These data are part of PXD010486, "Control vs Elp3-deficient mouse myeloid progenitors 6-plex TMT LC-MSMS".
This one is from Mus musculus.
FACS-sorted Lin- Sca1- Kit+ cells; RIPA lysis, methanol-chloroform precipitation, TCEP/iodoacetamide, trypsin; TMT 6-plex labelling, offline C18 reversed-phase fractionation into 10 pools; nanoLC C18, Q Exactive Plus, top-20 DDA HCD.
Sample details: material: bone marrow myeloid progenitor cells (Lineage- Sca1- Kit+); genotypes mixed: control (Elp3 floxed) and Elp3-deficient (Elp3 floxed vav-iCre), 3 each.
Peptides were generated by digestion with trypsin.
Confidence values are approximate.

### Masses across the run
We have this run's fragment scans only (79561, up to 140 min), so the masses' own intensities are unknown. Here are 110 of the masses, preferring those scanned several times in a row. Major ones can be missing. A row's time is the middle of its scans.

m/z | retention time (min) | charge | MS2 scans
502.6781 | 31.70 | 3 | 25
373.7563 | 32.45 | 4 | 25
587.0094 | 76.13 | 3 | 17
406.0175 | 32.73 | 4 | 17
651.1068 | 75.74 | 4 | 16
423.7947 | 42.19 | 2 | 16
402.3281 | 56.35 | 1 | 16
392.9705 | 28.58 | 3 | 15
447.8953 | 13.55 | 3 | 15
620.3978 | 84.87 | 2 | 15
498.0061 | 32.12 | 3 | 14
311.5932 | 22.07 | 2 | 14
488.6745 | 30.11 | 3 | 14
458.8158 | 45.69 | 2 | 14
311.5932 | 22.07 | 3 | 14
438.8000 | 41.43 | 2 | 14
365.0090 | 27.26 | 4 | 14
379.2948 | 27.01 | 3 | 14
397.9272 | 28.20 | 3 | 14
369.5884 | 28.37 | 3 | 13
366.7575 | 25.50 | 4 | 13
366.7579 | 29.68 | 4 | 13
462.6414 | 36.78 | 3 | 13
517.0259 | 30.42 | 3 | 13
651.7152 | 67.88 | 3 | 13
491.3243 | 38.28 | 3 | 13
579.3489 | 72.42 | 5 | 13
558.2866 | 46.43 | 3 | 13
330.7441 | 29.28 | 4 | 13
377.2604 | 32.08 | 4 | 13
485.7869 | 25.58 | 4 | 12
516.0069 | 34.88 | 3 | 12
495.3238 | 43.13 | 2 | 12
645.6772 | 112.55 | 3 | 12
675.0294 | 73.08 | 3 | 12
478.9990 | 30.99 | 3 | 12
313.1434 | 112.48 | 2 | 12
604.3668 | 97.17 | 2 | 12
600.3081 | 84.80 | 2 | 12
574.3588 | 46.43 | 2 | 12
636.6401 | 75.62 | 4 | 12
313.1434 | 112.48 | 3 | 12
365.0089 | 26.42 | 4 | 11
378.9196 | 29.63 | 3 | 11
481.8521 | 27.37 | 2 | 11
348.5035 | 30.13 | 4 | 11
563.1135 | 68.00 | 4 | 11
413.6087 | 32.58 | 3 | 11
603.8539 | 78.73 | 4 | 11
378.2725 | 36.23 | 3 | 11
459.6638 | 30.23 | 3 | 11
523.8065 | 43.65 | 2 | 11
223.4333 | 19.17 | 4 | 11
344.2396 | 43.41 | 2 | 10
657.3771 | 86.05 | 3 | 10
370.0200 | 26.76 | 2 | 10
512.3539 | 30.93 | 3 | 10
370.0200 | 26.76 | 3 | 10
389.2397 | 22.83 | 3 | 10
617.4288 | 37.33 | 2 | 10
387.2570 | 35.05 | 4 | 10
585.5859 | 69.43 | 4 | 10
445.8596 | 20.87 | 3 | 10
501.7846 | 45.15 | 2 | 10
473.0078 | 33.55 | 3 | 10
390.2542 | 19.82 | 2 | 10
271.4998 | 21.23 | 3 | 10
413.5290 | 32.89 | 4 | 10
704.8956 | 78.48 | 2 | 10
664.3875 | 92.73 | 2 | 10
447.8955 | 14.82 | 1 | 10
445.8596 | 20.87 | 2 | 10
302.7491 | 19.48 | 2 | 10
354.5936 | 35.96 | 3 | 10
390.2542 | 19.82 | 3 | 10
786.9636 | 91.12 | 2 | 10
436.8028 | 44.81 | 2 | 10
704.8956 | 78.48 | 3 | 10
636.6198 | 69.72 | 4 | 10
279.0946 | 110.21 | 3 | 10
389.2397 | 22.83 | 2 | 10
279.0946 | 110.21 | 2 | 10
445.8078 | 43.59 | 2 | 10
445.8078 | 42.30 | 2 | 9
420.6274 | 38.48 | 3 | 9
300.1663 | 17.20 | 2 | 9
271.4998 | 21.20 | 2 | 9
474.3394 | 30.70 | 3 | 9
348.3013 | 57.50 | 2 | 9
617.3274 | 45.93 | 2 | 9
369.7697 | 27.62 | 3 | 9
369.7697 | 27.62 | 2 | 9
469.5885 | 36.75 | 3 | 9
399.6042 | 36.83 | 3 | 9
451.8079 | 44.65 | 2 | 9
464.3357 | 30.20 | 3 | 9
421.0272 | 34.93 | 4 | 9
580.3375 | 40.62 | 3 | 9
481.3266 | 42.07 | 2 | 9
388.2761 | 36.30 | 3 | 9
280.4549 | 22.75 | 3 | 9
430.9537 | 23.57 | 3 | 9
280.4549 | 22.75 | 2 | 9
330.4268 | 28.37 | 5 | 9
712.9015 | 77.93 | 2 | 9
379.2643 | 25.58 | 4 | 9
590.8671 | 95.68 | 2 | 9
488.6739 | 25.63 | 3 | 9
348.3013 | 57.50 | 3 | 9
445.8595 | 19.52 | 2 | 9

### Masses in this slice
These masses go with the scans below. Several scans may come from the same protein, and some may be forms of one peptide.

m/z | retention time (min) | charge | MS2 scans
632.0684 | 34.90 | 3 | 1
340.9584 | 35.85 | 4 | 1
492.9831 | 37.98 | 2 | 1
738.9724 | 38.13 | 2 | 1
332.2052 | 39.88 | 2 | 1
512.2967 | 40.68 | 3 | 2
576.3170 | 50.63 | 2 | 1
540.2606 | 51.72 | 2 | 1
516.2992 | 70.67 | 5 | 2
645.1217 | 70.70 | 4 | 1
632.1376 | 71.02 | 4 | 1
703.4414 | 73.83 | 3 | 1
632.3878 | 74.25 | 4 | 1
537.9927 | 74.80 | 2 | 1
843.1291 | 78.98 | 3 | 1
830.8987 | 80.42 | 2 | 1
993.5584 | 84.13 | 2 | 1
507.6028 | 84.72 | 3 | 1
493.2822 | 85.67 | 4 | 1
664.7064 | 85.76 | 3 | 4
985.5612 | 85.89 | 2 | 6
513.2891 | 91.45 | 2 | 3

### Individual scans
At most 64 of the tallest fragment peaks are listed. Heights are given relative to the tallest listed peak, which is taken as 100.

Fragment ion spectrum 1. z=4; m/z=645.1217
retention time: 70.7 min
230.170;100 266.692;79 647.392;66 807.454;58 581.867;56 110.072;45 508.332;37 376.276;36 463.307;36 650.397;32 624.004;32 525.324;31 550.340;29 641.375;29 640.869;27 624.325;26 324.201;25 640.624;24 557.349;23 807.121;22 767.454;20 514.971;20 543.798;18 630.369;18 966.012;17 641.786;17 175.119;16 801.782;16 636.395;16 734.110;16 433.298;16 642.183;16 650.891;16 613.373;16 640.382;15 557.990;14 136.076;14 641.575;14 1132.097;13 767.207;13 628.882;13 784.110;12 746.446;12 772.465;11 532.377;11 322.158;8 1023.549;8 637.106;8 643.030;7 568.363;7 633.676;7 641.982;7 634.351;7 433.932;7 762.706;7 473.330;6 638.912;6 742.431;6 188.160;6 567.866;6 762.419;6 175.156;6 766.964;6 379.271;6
Match: (tmt)-GLK(tmt)YELISETGGSHDK(tmt)R
Estimated probability: 90%
Source protein: Interleukin enhancer-binding factor 3 (Ilf3, Q9Z1X4) (or a close relative)
Assignments: 110.072 imm(H), 136.076 imm(Y), 175.119 y1, 230.170 whole tag, 266.692 y2²⁺, 324.201 y3²⁺, 379.271 b3²⁺, 525.324 b5²⁺, 532.377 y2, 543.798 y8²⁺, 581.867 b6²⁺, 630.369 y3-NH3, 640.624 precursor-H2O⁴⁺, 640.869 precursor-NH3⁴⁺, 746.446 b9²⁺, 801.782 b16³⁺, 1023.549 b15²⁺

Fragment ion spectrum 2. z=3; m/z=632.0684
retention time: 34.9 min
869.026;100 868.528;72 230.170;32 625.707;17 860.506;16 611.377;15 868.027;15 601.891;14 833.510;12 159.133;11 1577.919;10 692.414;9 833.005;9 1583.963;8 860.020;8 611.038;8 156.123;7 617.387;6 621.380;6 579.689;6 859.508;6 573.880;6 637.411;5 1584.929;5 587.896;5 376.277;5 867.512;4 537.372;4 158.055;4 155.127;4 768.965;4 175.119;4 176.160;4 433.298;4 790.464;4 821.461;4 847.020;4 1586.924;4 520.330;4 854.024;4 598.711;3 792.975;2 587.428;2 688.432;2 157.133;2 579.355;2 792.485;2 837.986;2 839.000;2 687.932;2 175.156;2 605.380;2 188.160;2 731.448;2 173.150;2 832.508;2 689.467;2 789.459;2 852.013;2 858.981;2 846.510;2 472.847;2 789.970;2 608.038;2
Match: (tmt)-K(tmt)K(tmt)EEATSGK(tmt)
Estimated probability: 90%
Source protein: Myosin-4 (Myh4, Q5SX39) (or a close relative)
Assignments: 230.170 whole tag, 376.277 y1, 433.298 y2, 472.847 b2²⁺, 520.330 y3, 537.372 b3²⁺, 587.428 b1, 601.891 b4²⁺, 621.380 y4, 637.411 b5²⁺, 687.932 b6²⁺, 688.432 b6²⁺ isotope, 692.414 y5, 731.448 b7²⁺, 821.461 y6

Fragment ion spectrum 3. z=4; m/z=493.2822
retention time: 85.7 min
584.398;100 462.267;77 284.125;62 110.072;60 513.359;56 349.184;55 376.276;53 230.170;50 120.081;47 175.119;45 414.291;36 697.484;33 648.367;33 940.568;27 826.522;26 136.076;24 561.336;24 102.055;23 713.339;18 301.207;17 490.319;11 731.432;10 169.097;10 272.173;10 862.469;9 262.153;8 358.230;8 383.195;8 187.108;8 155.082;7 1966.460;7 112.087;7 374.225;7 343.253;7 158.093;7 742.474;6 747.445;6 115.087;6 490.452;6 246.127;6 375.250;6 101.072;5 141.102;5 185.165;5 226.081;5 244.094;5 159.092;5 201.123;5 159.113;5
Match: (tmt)-AIVAIENPADVSVISSR
Estimated probability: 99%
Source protein: Small ribosomal subunit protein uS2 (Rpsa, P14206)
Assignments: 102.055 imm(E), 112.087 imm(R-NH3), 141.102 int. PA-CO, 158.093 y1-NH3, 159.113 int. VS-CO, 169.097 int. PA, 175.119 y1, 187.108 int. VS, 201.123 int. IS, 226.081 int. EN-H2O, 230.170 whole tag, 244.094 int. EN, 262.153 y2, 284.125 int. PAD, 301.207 b1, 349.184 y3, 374.225 y7²⁺, 383.195 int. PADV, 414.291 b2, 462.267 y4, 513.359 b3, 561.336 y5, 584.398 b4, 648.367 y6, 697.484 b5, 747.445 y7, 826.522 b6, 862.469 y8, 940.568 b7

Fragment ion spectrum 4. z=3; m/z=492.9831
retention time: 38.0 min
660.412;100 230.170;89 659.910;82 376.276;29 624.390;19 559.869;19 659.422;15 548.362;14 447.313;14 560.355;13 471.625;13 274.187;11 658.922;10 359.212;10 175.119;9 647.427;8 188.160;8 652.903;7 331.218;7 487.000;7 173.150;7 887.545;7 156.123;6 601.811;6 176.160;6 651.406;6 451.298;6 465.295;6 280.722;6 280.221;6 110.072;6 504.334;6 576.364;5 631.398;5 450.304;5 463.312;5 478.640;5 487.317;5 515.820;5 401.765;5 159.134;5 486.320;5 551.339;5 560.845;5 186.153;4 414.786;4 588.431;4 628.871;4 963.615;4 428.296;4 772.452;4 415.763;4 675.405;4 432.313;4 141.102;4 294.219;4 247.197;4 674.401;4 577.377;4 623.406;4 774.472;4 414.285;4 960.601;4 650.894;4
Match: (tmt)-EGGK(tmt)VTAK(tmt)
Estimated probability: 95%
Source protein: Myosin-4 (Myh4, Q5SX39) (or a close relative)
Assignments: 230.170 whole tag, 331.218 a1, 359.212 b1, 376.276 y1, 415.763 b4²⁺, 447.313 y2, 465.295 b5²⁺, 515.820 b6²⁺, 548.362 y3, 551.339 b7²⁺, 559.869 y7²⁺, 647.427 y4

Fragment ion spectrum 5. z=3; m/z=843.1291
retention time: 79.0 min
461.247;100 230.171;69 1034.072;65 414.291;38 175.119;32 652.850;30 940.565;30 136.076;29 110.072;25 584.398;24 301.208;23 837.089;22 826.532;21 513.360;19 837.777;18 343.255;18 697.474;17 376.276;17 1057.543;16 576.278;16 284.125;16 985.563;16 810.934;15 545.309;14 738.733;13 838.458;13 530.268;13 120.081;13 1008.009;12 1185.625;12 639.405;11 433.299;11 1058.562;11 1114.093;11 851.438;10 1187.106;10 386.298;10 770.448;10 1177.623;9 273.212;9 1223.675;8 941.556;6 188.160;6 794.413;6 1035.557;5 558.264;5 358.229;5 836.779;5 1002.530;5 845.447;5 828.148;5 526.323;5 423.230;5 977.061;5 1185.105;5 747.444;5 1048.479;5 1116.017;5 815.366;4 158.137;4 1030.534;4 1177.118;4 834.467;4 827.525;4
Against scan 3, this peptide measures about 557.27 Da heavier. Shared peaks include scan 3's b1, b2, b3, b4, b5, b6, b7 and y1. Moved by the same mass, divided by the ion's charge: that scan's y7²⁺ to 652.850 (y12²⁺ here).
Match: (tmt)-AIVAIENPADVSVISSRN(deam)TGQR
Estimated probability: 98%
Source protein: Small ribosomal subunit protein uS2 (Rpsa, P14206)
Assignments: 175.119 y1, 230.171 whole tag, 273.212 a1, 284.125 int. PAD, 301.208 b1, 386.298 a2, 414.291 b2, 461.247 y4, 513.360 b3, 558.264 y5-H2O, 576.278 y5, 584.398 b4, 652.850 y12²⁺, 697.474 b5, 794.413 y15²⁺, 826.532 b6, 851.438 y16²⁺, 940.565 b7, 1008.009 y19²⁺, 1034.072 b18²⁺, 1057.543 y20²⁺, 1114.093 y21²⁺, 1177.118 b21²⁺, 1177.623 b21²⁺ isotope, 1223.675 b10

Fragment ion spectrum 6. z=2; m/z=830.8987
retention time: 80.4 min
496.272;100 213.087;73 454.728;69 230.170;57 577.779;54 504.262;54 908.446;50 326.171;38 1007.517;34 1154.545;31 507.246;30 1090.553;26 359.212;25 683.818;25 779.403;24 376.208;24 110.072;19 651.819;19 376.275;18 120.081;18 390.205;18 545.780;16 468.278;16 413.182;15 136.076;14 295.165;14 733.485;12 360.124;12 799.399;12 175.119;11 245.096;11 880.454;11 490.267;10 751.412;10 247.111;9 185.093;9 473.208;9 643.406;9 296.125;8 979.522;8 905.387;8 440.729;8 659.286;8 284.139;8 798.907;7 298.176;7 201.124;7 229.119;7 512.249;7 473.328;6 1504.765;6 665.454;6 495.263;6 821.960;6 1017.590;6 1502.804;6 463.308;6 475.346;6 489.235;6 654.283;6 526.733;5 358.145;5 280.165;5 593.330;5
Match: (tmt)-EHPWEVM(ox)PDLY
Estimated probability: 99%
Source protein: Small ribosomal subunit protein uS2 (Rpsa, P14206)
Assignments: 110.072 imm(H), 136.076 imm(Y), 185.093 int. PD-CO, 201.124 int. EV-CO, 213.087 int. PD, 229.119 int. EV, 230.170 whole tag, 245.096 int. M(ox)P, 247.111 int. VM(ox), 284.139 int. PW, 295.165 y2, 326.171 int. PDL, 359.212 b1, 360.124 int. M(ox)PD, 413.182 int. PWE, 454.728 b5²⁺, 468.278 a2, 473.208 int. EVM(ox)P, 489.235 y4-H2O, 496.272 b2, 504.262 b6²⁺, 507.246 y4, 512.249 int. PWEV, 577.779 b7²⁺, 593.330 b3, 654.283 y5, 659.286 int. PWEVM(ox), 683.818 b9²⁺, 751.412 a4, 779.403 b4, 880.454 a5, 908.446 b5, 979.522 a6, 1007.517 b6, 1090.553 b7-CH4SO, 1154.545 b7

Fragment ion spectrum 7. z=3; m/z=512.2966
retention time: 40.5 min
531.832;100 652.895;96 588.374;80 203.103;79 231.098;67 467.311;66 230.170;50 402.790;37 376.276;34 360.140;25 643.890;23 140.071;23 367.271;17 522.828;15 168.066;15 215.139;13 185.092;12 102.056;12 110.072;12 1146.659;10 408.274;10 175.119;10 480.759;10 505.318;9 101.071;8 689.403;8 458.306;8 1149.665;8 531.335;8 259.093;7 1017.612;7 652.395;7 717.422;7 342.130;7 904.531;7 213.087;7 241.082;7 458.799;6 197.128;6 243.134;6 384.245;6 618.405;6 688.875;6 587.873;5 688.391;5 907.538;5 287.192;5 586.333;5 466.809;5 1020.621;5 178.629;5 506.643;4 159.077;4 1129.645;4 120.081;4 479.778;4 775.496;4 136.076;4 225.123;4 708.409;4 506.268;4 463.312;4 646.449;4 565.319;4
Match: TEELEEAK(tmt)K(tmt)
Estimated probability: 99%
Source protein: Myosin-4 (Myh4, Q5SX39) (or a close relative)
Assignments: 102.056 imm(E), 203.103 a2, 213.087 b2-H2O, 215.139 int. EL-CO, 225.123 int. EL-H2O, 230.170 whole tag, 231.098 b2, 241.082 int. EE-H2O, 243.134 int. EL, 259.093 int. EE, 342.130 b3-H2O, 360.140 b3, 367.271 y2²⁺, 376.276 y1, 402.790 y3²⁺, 458.306 y4-H2O²⁺, 458.799 y4-NH3²⁺, 467.311 y4²⁺, 522.828 y5-H2O²⁺, 531.832 y5²⁺, 588.374 y6²⁺, 643.890 y7-H2O²⁺, 652.895 y7²⁺, 708.409 y8-H2O²⁺, 717.422 y8²⁺

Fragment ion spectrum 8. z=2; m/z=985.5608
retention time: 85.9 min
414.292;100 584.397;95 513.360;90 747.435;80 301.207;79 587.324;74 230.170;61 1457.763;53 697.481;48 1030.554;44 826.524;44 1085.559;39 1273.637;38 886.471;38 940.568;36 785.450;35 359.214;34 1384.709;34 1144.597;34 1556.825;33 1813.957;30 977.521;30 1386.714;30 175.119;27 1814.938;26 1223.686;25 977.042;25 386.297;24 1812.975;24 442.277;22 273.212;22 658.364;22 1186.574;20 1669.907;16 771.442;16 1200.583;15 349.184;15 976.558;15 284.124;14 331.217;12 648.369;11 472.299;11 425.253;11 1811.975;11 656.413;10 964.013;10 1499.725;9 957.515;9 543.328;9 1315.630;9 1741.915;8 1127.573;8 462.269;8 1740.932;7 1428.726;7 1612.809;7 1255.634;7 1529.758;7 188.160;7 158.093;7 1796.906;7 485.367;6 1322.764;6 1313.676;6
Same neutral mass as scan 3, at another charge and at about the same time. Shared peaks include that scan's b5, b6, b7, y1, y3, y4, y6 and y7.
Match: (tmt)-AIVAIENPADVSVISSR
Estimated probability: 99%
Source protein: Small ribosomal subunit protein uS2 (Rpsa, P14206)
Assignments: 158.093 y1-NH3, 175.119 y1, 230.170 whole tag, 273.212 a1, 284.124 int. PAD, 301.207 b1, 349.184 y3, 386.297 a2, 414.292 b2, 462.269 y4, 485.367 a3, 513.360 b3, 543.328 y5-H2O, 584.397 b4, 648.369 y6, 697.481 b5, 747.435 y7, 826.524 b6, 940.568 b7, 976.558 precursor-H2O²⁺, 977.042 precursor-NH3²⁺, 1030.554 y10, 1127.573 y11-NH3, 1144.597 y11, 1223.686 b10, 1255.634 y12-H2O, 1273.637 y12, 1322.764 b11, 1386.714 y13, 1457.763 y14, 1556.825 y15, 1669.907 y16

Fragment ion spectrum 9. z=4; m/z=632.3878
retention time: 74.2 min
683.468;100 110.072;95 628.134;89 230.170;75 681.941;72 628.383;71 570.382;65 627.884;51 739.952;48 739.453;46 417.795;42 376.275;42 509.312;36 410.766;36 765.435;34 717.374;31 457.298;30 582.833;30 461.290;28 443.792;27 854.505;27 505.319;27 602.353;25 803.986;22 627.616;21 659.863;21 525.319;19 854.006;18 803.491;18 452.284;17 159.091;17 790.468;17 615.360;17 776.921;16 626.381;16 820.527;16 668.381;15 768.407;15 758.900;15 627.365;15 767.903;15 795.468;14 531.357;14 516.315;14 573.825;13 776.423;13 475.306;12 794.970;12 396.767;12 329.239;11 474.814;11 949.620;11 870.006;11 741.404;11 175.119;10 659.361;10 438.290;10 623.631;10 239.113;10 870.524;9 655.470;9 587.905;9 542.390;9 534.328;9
Match: (tmt)-VQLLHTQN(deam)TSLINTK(tmt)K(tmt)
Estimated probability: 98%
Source protein: Myosin-4 (Myh4, Q5SX39) (or a close relative)
Assignments: 110.072 imm(H), 230.170 whole tag, 239.113 int. HT, 329.239 b1, 376.275 y1, 410.766 b5²⁺, 417.795 y3²⁺, 452.284 b6-H2O²⁺, 457.298 b2, 461.290 b6²⁺, 474.814 y4²⁺, 516.315 b7-H2O²⁺, 525.319 b7²⁺, 531.357 y5²⁺, 542.390 a3, 570.382 b3, 573.825 b8-H2O²⁺, 582.833 b8²⁺, 587.905 y6²⁺, 615.360 y12³⁺, 627.884 precursor-H2O⁴⁺, 628.134 precursor-NH3⁴⁺, 628.383 precursor-NH3⁴⁺ isotope, 655.470 a4, 681.941 y8²⁺, 683.468 b4, 739.453 y9²⁺, 739.952 y9²⁺ isotope, 794.970 y10-NH3²⁺, 795.468 y10-NH3²⁺ isotope, 803.491 y10²⁺, 803.986 y10²⁺ isotope, 820.527 b5, 854.006 y11²⁺, 854.505 y11²⁺ isotope

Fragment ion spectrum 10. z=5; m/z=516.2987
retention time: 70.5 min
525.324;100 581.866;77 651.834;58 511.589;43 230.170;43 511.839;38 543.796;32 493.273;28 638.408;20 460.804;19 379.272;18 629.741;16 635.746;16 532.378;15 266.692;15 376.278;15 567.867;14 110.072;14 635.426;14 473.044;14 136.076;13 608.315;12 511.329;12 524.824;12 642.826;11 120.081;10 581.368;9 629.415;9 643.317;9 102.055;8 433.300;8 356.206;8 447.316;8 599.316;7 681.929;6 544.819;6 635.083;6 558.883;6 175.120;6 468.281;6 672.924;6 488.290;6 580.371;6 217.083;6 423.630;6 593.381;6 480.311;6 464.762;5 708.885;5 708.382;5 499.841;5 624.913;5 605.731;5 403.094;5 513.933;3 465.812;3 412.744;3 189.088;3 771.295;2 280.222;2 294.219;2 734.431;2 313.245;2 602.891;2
The same neutral mass as scan 1, at another charge and at about the same time. Recurring here: that scan's b3²⁺, b5²⁺, b6²⁺, y1, y2, y2²⁺ and y8²⁺.
Match: (tmt)-GLK(tmt)YELISETGGSHDK(tmt)R
Estimated probability: 99%
Source protein: Interleukin enhancer-binding factor 3 (Ilf3, Q9Z1X4) (or a close relative)
Assignments: 102.055 imm(E), 110.072 imm(H), 136.076 imm(Y), 175.120 y1, 189.088 int. SE-CO, 217.083 int. SE, 230.170 whole tag, 266.692 y2²⁺, 379.272 b3²⁺, 460.804 b4²⁺, 464.762 y6²⁺, 493.273 y7²⁺, 525.324 b5²⁺, 532.378 y2, 543.796 y8²⁺, 581.866 b6²⁺, 599.316 y9-H2O²⁺, 608.315 y9²⁺, 638.408 b7²⁺, 642.826 y10-H2O²⁺, 643.317 y10-NH3²⁺, 651.834 y10²⁺, 672.924 b8-H2O²⁺, 681.929 b8²⁺, 708.382 y11²⁺, 708.885 y11²⁺ isotope

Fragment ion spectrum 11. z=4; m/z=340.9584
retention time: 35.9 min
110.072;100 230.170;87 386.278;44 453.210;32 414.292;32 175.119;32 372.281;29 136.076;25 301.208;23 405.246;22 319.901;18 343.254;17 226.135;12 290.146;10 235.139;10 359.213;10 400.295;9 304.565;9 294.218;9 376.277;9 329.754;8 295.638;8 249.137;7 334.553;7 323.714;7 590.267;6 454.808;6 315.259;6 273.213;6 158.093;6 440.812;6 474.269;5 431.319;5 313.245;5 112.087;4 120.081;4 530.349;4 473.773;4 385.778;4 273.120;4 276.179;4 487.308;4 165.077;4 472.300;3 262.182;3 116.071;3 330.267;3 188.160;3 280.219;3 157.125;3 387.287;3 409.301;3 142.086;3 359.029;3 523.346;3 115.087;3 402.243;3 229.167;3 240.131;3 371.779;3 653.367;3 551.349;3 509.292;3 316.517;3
Match: (tmt)-ALK(tmt)HYDR
Estimated probability: 99%
Source protein: Stress-induced-phosphoprotein 1 (Stip1, Q60864)
Assignments: 110.072 imm(H), 112.087 imm(R-NH3), 136.076 imm(Y), 158.093 y1-NH3, 175.119 y1, 230.170 whole tag, 273.120 y2-NH3, 273.213 a1, 290.146 y2, 295.638 y4²⁺, 301.208 b1, 316.517 y5³⁺, 386.278 b3²⁺, 414.292 b2, 453.210 y3, 454.808 b4²⁺, 474.269 y5²⁺, 590.267 y4

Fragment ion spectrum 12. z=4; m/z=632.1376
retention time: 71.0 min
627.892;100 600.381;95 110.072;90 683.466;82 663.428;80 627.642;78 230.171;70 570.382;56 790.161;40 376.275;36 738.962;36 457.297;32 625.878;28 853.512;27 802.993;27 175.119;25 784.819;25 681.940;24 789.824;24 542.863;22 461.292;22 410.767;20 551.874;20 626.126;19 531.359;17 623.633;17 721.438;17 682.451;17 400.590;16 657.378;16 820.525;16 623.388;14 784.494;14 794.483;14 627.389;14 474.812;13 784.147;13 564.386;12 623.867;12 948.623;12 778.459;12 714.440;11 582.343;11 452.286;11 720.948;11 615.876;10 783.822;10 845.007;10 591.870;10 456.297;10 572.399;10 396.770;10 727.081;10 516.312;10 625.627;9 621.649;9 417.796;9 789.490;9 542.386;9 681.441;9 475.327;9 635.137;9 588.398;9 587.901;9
Compared with scan 9, this peptide measures about 1.00 Da lighter. Recurring here: that scan's b5²⁺, b6²⁺, y1, y3²⁺, y4²⁺, y5²⁺, y6²⁺ and y8²⁺. Moved by the same mass, divided by the ion's charge: scan 9's b8²⁺ to 582.343, y9²⁺ to 738.962, y10²⁺ to 802.993, y11²⁺ to 853.512.
Match: (tmt)-VQLLHTQNTSLINTK(tmt)K(tmt)
Estimated probability: 99%
Source protein: Myosin-4 (Myh4, Q5SX39) (or a close relative)
Assignments: 110.072 imm(H), 230.171 whole tag, 376.275 y1, 410.767 b5²⁺, 417.796 y3²⁺, 452.286 b6-H2O²⁺, 457.297 b2, 461.292 b6²⁺, 474.812 y4²⁺, 516.312 b7-H2O²⁺, 531.359 y5²⁺, 542.386 a3, 570.382 b3, 582.343 b8²⁺, 587.901 y6²⁺, 588.398 y6²⁺ isotope, 623.867 b9-H2O²⁺, 627.642 precursor-H2O⁴⁺, 627.892 precursor-NH3⁴⁺, 681.940 y8²⁺, 683.466 b4, 738.962 y9²⁺, 794.483 y10-NH3²⁺, 802.993 y10²⁺, 820.525 b5, 845.007 y11-NH3²⁺, 853.512 y11²⁺, 948.623 y4

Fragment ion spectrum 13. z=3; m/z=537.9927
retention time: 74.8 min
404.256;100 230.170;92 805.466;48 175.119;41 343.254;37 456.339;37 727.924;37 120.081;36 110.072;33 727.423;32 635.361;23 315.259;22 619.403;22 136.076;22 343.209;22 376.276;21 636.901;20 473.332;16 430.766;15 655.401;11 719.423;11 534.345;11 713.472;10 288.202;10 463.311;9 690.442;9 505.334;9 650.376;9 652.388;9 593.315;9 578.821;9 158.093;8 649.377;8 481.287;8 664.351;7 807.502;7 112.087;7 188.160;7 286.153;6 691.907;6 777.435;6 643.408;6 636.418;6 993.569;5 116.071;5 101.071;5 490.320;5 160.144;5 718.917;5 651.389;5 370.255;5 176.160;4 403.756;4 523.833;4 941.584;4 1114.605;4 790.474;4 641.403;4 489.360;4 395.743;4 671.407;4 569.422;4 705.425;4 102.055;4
Match: (tmt)-ILYADFK(tmt)QR
Estimated probability: 99%
Source protein: Myosin-4 (Myh4, Q5SX39) (or a close relative)
Assignments: 101.071 imm(Q), 112.087 imm(R-NH3), 120.081 imm(F), 136.076 imm(Y), 158.093 y1-NH3, 175.119 y1, 230.170 whole tag, 286.153 y2-NH3, 315.259 a1, 343.254 b1, 395.743 y4-NH3²⁺, 404.256 y4²⁺, 456.339 b2, 505.334 int. FK(tmt), 578.821 y7²⁺, 619.403 b3, 635.361 y8²⁺, 643.408 y3-NH3, 655.401 b7²⁺, 690.442 b4, 719.423 b8²⁺, 790.474 y4-NH3, 805.466 b5, 807.502 y4, 993.569 y6

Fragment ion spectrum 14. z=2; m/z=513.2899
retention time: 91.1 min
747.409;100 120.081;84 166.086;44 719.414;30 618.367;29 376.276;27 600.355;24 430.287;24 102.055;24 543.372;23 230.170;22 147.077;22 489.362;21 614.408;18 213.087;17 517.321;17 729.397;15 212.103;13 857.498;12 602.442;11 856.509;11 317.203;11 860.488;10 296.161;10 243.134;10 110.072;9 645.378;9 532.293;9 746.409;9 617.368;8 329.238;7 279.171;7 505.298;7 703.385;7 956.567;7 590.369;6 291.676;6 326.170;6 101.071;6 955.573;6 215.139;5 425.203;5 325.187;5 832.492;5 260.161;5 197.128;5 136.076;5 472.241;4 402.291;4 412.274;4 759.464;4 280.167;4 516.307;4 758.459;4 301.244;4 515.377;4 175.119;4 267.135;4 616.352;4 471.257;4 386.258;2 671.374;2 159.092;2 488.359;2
Match: (tmt)-SLSTELF
Estimated probability: 70%
Could also be: (tmt)-SLSTEIF, 25%
Source protein: Myosin-4 (Myh4, Q5SX39) (or a close relative)
Assignments, assuming the first: 102.055 imm(E), 120.081 imm(F), 166.086 y1, 215.139 int. EL-CO, 230.170 whole tag, 243.134 int. EL, 279.171 y2, 317.203 b1, 402.291 a2, 412.274 b2-H2O, 430.287 b2, 517.321 b3, 590.369 a4, 600.355 b4-H2O, 618.367 b4, 719.414 a5, 729.397 b5-H2O, 747.409 b5, 860.488 b6

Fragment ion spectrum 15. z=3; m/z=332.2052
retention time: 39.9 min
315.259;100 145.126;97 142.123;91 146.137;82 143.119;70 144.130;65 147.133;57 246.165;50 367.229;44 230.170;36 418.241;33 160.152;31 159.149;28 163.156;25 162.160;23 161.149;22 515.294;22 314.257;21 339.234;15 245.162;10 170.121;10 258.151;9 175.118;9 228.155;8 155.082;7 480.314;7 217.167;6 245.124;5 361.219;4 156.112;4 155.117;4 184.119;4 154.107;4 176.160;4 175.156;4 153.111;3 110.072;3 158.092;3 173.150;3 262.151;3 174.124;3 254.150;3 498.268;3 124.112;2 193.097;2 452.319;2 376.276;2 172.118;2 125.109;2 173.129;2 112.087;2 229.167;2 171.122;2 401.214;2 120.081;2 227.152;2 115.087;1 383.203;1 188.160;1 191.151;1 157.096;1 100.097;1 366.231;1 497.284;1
Match: (tmt)-HLPGVSR
Estimated probability: 99%
Source protein: Serine/threonine-protein phosphatase PGAM5, mitochondrial (Pgam5, Q8BX10)
Assignments: 110.072 imm(H), 112.087 imm(R-NH3), 158.092 y1-NH3, 175.118 y1, 184.119 b1²⁺, 230.170 whole tag, 245.124 y2-NH3, 258.151 y5²⁺, 262.151 y2, 339.234 a1, 361.219 y3, 367.229 b1, 401.214 y4-NH3, 418.241 y4, 452.319 a2, 480.314 b2, 497.284 y5-H2O, 498.268 y5-NH3, 515.294 y5

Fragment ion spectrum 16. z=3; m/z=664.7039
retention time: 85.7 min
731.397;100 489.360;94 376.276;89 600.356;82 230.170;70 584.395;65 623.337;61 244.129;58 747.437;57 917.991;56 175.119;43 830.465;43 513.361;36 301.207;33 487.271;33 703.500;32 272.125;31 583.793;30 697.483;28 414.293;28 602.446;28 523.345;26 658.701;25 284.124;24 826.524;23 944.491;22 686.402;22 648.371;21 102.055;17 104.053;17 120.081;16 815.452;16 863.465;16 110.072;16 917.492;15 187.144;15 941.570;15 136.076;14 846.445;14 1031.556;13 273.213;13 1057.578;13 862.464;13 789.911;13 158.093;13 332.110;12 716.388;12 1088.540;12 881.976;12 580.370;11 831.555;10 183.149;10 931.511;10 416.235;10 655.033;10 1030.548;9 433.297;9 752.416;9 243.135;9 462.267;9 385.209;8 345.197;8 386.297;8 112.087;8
Match: unassigned

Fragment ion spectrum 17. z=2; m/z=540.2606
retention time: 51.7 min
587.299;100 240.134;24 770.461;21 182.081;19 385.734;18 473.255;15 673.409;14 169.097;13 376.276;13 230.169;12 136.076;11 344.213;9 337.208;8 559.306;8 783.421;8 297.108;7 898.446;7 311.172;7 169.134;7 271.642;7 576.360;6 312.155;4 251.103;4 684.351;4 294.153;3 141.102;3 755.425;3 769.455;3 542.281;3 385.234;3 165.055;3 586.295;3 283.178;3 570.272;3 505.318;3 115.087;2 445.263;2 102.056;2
Match: (tmt)-NENPVDY
Estimated probability: 90%
Source protein: Interleukin enhancer-binding factor 3 (Ilf3, Q9Z1X4)
Assignments: 102.056 imm(E), 136.076 imm(Y), 182.081 y1, 230.169 whole tag, 297.108 y2, 311.172 int. NPV, 312.155 int. PVD, 344.213 b1, 445.263 a2, 473.255 b2, 559.306 a3, 570.272 b3-NH3, 587.299 b3, 684.351 b4, 755.425 a5, 783.421 b5, 898.446 b6

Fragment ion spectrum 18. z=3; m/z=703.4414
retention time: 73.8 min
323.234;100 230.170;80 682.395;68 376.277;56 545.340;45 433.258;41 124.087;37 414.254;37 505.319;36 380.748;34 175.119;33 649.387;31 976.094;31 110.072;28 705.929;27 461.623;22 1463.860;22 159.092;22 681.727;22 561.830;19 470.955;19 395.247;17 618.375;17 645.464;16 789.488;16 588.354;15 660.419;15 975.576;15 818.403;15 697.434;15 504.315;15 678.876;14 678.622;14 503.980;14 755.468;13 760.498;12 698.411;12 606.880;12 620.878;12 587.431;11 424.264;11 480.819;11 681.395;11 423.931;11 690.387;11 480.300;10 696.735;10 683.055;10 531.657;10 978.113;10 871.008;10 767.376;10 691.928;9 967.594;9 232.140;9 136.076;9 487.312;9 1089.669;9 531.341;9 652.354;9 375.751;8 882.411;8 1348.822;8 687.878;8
Match: (tmt)-K(tmt)SDGIYIIN(deam)LK(tmt)R
Estimated probability: 99%
Source protein: Small ribosomal subunit protein uS2 (Rpsa, P14206)
Assignments: 136.076 imm(Y), 175.119 y1, 230.170 whole tag, 323.234 y3²⁺, 380.748 y4²⁺, 395.247 b3²⁺, 480.300 b5²⁺, 561.830 b6²⁺, 587.431 b1, 618.375 b7²⁺, 645.464 y3, 660.419 y9²⁺, 697.434 precursor-H2O³⁺, 760.498 y4, 789.488 b3, 967.594 b11²⁺, 1348.822 b8, 1463.860 b9

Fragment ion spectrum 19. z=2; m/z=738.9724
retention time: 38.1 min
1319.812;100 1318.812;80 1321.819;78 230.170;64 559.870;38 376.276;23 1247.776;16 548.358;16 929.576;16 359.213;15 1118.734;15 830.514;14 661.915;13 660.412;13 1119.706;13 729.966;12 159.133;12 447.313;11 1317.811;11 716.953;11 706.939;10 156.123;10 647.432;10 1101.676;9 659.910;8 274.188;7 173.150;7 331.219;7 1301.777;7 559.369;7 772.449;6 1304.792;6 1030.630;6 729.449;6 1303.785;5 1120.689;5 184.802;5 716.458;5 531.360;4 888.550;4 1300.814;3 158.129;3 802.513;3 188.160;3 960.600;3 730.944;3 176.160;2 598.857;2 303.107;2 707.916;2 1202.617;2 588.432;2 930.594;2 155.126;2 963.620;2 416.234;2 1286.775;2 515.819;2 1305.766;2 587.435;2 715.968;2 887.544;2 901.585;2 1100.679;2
Same neutral mass as scan 4, at another charge and at about the same time. Shared peaks include scan 4's b1, b6²⁺, y1, y2, y3, y4 and y7²⁺.
Match: (tmt)-EGGK(tmt)VTAK(tmt)
Estimated probability: 98%
Source protein: Myosin-4 (Myh4, Q5SX39) (or a close relative)
Assignments: 230.170 whole tag, 331.219 a1, 359.213 b1, 376.276 y1, 416.234 b2, 447.313 y2, 515.819 b6²⁺, 531.360 y6²⁺, 548.358 y3, 559.870 y7²⁺, 647.432 y4, 729.966 precursor-H2O²⁺, 830.514 b4, 901.585 a5, 929.576 b5, 1030.630 b6, 1101.676 b7, 1118.734 y7

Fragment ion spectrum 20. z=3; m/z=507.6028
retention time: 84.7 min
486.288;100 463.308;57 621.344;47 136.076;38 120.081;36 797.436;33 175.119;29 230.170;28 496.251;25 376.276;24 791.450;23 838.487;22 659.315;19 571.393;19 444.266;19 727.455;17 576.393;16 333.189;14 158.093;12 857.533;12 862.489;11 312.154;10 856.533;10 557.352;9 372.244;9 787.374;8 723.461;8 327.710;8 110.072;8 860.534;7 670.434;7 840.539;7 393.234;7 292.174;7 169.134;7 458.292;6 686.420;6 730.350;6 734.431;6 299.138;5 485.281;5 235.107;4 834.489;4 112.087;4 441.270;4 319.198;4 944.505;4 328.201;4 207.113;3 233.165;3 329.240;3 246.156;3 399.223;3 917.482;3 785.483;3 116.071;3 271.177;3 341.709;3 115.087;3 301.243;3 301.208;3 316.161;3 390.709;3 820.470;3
Match: (tmt)-YLDLGAYYSAR
Estimated probability: 99%
Source protein: NADH dehydrogenase [ubiquinone] 1 beta subcomplex subunit 10 (Ndufb10, Q9DCS9)
Assignments: 112.087 imm(R-NH3), 136.076 imm(Y), 158.093 y1-NH3, 175.119 y1, 230.170 whole tag, 246.156 y2, 316.161 y3-NH3, 333.189 y3, 393.234 b1, 399.223 int. LDLG, 496.251 y4, 621.344 b3, 659.315 y5, 730.350 y6, 734.431 b4, 787.374 y7, 791.450 b5, 834.489 a6, 862.489 b6
Probable second peptide in the scan: (tmt)-AANPVDFLSK(tmt) [z=3] - 372.244 b2, 376.276 y1, 463.308 y2, 486.288 b3, 576.393 y3, 723.461 y4, 797.436 b6, 838.487 y5, 944.505 b7

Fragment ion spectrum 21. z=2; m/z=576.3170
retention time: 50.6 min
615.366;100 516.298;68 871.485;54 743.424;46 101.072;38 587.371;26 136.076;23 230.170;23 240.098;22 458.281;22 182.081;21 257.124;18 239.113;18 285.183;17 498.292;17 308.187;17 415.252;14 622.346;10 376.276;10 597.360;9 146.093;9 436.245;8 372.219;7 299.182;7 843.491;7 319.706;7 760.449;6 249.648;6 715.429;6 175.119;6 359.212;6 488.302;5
Match: (tmt)-GQTVQQVY
Estimated probability: 99%
Source protein: Myosin-4 (Myh4, Q5SX39) (or a close relative)
Assignments: 101.072 imm(Q), 136.076 imm(Y), 182.081 y1, 230.170 whole tag, 257.124 int. QQ, 415.252 b2, 488.302 a3, 498.292 b3-H2O, 516.298 b3, 587.371 a4, 597.360 b4-H2O, 615.366 b4, 715.429 a5, 743.424 b5, 843.491 a6, 871.485 b6

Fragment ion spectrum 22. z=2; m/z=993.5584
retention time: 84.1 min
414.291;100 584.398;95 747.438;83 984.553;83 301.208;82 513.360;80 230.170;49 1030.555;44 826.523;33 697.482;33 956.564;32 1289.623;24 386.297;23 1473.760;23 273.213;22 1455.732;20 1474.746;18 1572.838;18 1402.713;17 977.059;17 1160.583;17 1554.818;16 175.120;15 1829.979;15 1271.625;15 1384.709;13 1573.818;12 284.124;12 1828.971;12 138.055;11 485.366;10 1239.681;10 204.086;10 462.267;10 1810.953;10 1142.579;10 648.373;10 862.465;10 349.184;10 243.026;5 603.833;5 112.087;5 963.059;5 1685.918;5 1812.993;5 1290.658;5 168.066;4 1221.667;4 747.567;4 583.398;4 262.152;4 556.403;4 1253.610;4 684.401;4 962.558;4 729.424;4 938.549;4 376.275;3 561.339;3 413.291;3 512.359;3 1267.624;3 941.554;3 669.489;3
Match: unknown

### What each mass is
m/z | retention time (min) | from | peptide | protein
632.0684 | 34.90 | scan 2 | (tmt)-K(tmt)K(tmt)EEATSGK(tmt) | Myh4 (or a close relative)
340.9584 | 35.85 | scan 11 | (tmt)-ALK(tmt)HYDR | Stip1
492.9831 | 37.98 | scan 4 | (tmt)-EGGK(tmt)VTAK(tmt) | Myh4 (or a close relative)
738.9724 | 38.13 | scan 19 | (tmt)-EGGK(tmt)VTAK(tmt) | Myh4 (or a close relative)
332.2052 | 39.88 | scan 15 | (tmt)-HLPGVSR | Pgam5
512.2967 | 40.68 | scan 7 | TEELEEAK(tmt)K(tmt) | Myh4 (or a close relative)
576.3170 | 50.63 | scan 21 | (tmt)-GQTVQQVY | Myh4 (or a close relative)
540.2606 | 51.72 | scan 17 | (tmt)-NENPVDY | Ilf3
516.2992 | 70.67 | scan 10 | (tmt)-GLK(tmt)YELISETGGSHDK(tmt)R | Ilf3 (or a close relative)
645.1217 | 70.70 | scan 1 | (tmt)-GLK(tmt)YELISETGGSHDK(tmt)R | Ilf3 (or a close relative)
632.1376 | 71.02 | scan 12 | (tmt)-VQLLHTQNTSLINTK(tmt)K(tmt) | Myh4 (or a close relative)
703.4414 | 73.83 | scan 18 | (tmt)-K(tmt)SDGIYIIN(deam)LK(tmt)R | Rpsa
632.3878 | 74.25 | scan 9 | (tmt)-VQLLHTQN(deam)TSLINTK(tmt)K(tmt) | Myh4 (or a close relative)
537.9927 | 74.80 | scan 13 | (tmt)-ILYADFK(tmt)QR | Myh4 (or a close relative)
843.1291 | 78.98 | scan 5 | (tmt)-AIVAIENPADVSVISSRN(deam)TGQR | Rpsa
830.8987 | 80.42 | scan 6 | (tmt)-EHPWEVM(ox)PDLY | Rpsa
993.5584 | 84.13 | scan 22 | unknown | -
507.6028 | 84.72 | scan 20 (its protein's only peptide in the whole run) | (tmt)-YLDLGAYYSAR | Ndufb10 (rests on one peptide)
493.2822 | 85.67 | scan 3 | (tmt)-AIVAIENPADVSVISSR | Rpsa
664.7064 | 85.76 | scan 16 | unknown | -
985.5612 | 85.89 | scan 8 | (tmt)-AIVAIENPADVSVISSR | Rpsa
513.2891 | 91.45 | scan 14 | (tmt)-SLSTELF (I or L uncertain) | Myh4 (or a close relative)

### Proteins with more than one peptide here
- Scans 1, 10 and 17: 2 peptides of Interleukin enhancer-binding factor 3 (Ilf3, Q9Z1X4). These scans cover residues 349-355 and 538-554 of its 898 residues. 1 of the peptides could also come from a close relative.
- Scans 2, 4, 7, 9, 12, 13, 14, 19 and 21: 7 peptides of Myosin-4 (Myh4, Q5SX39). These scans cover residues 56-63, 206-214, 417-424, 717-725, 1387-1395, 1480-1486 and 1717-1732 of its 1939 residues. Each could also come from a close relative.
- Scans 3, 5, 6, 8 and 18: 4 peptides of Small ribosomal subunit protein uS2 (Rpsa, P14206). These scans cover residues 42-53, 64-85 and 192-202 of its 295 residues.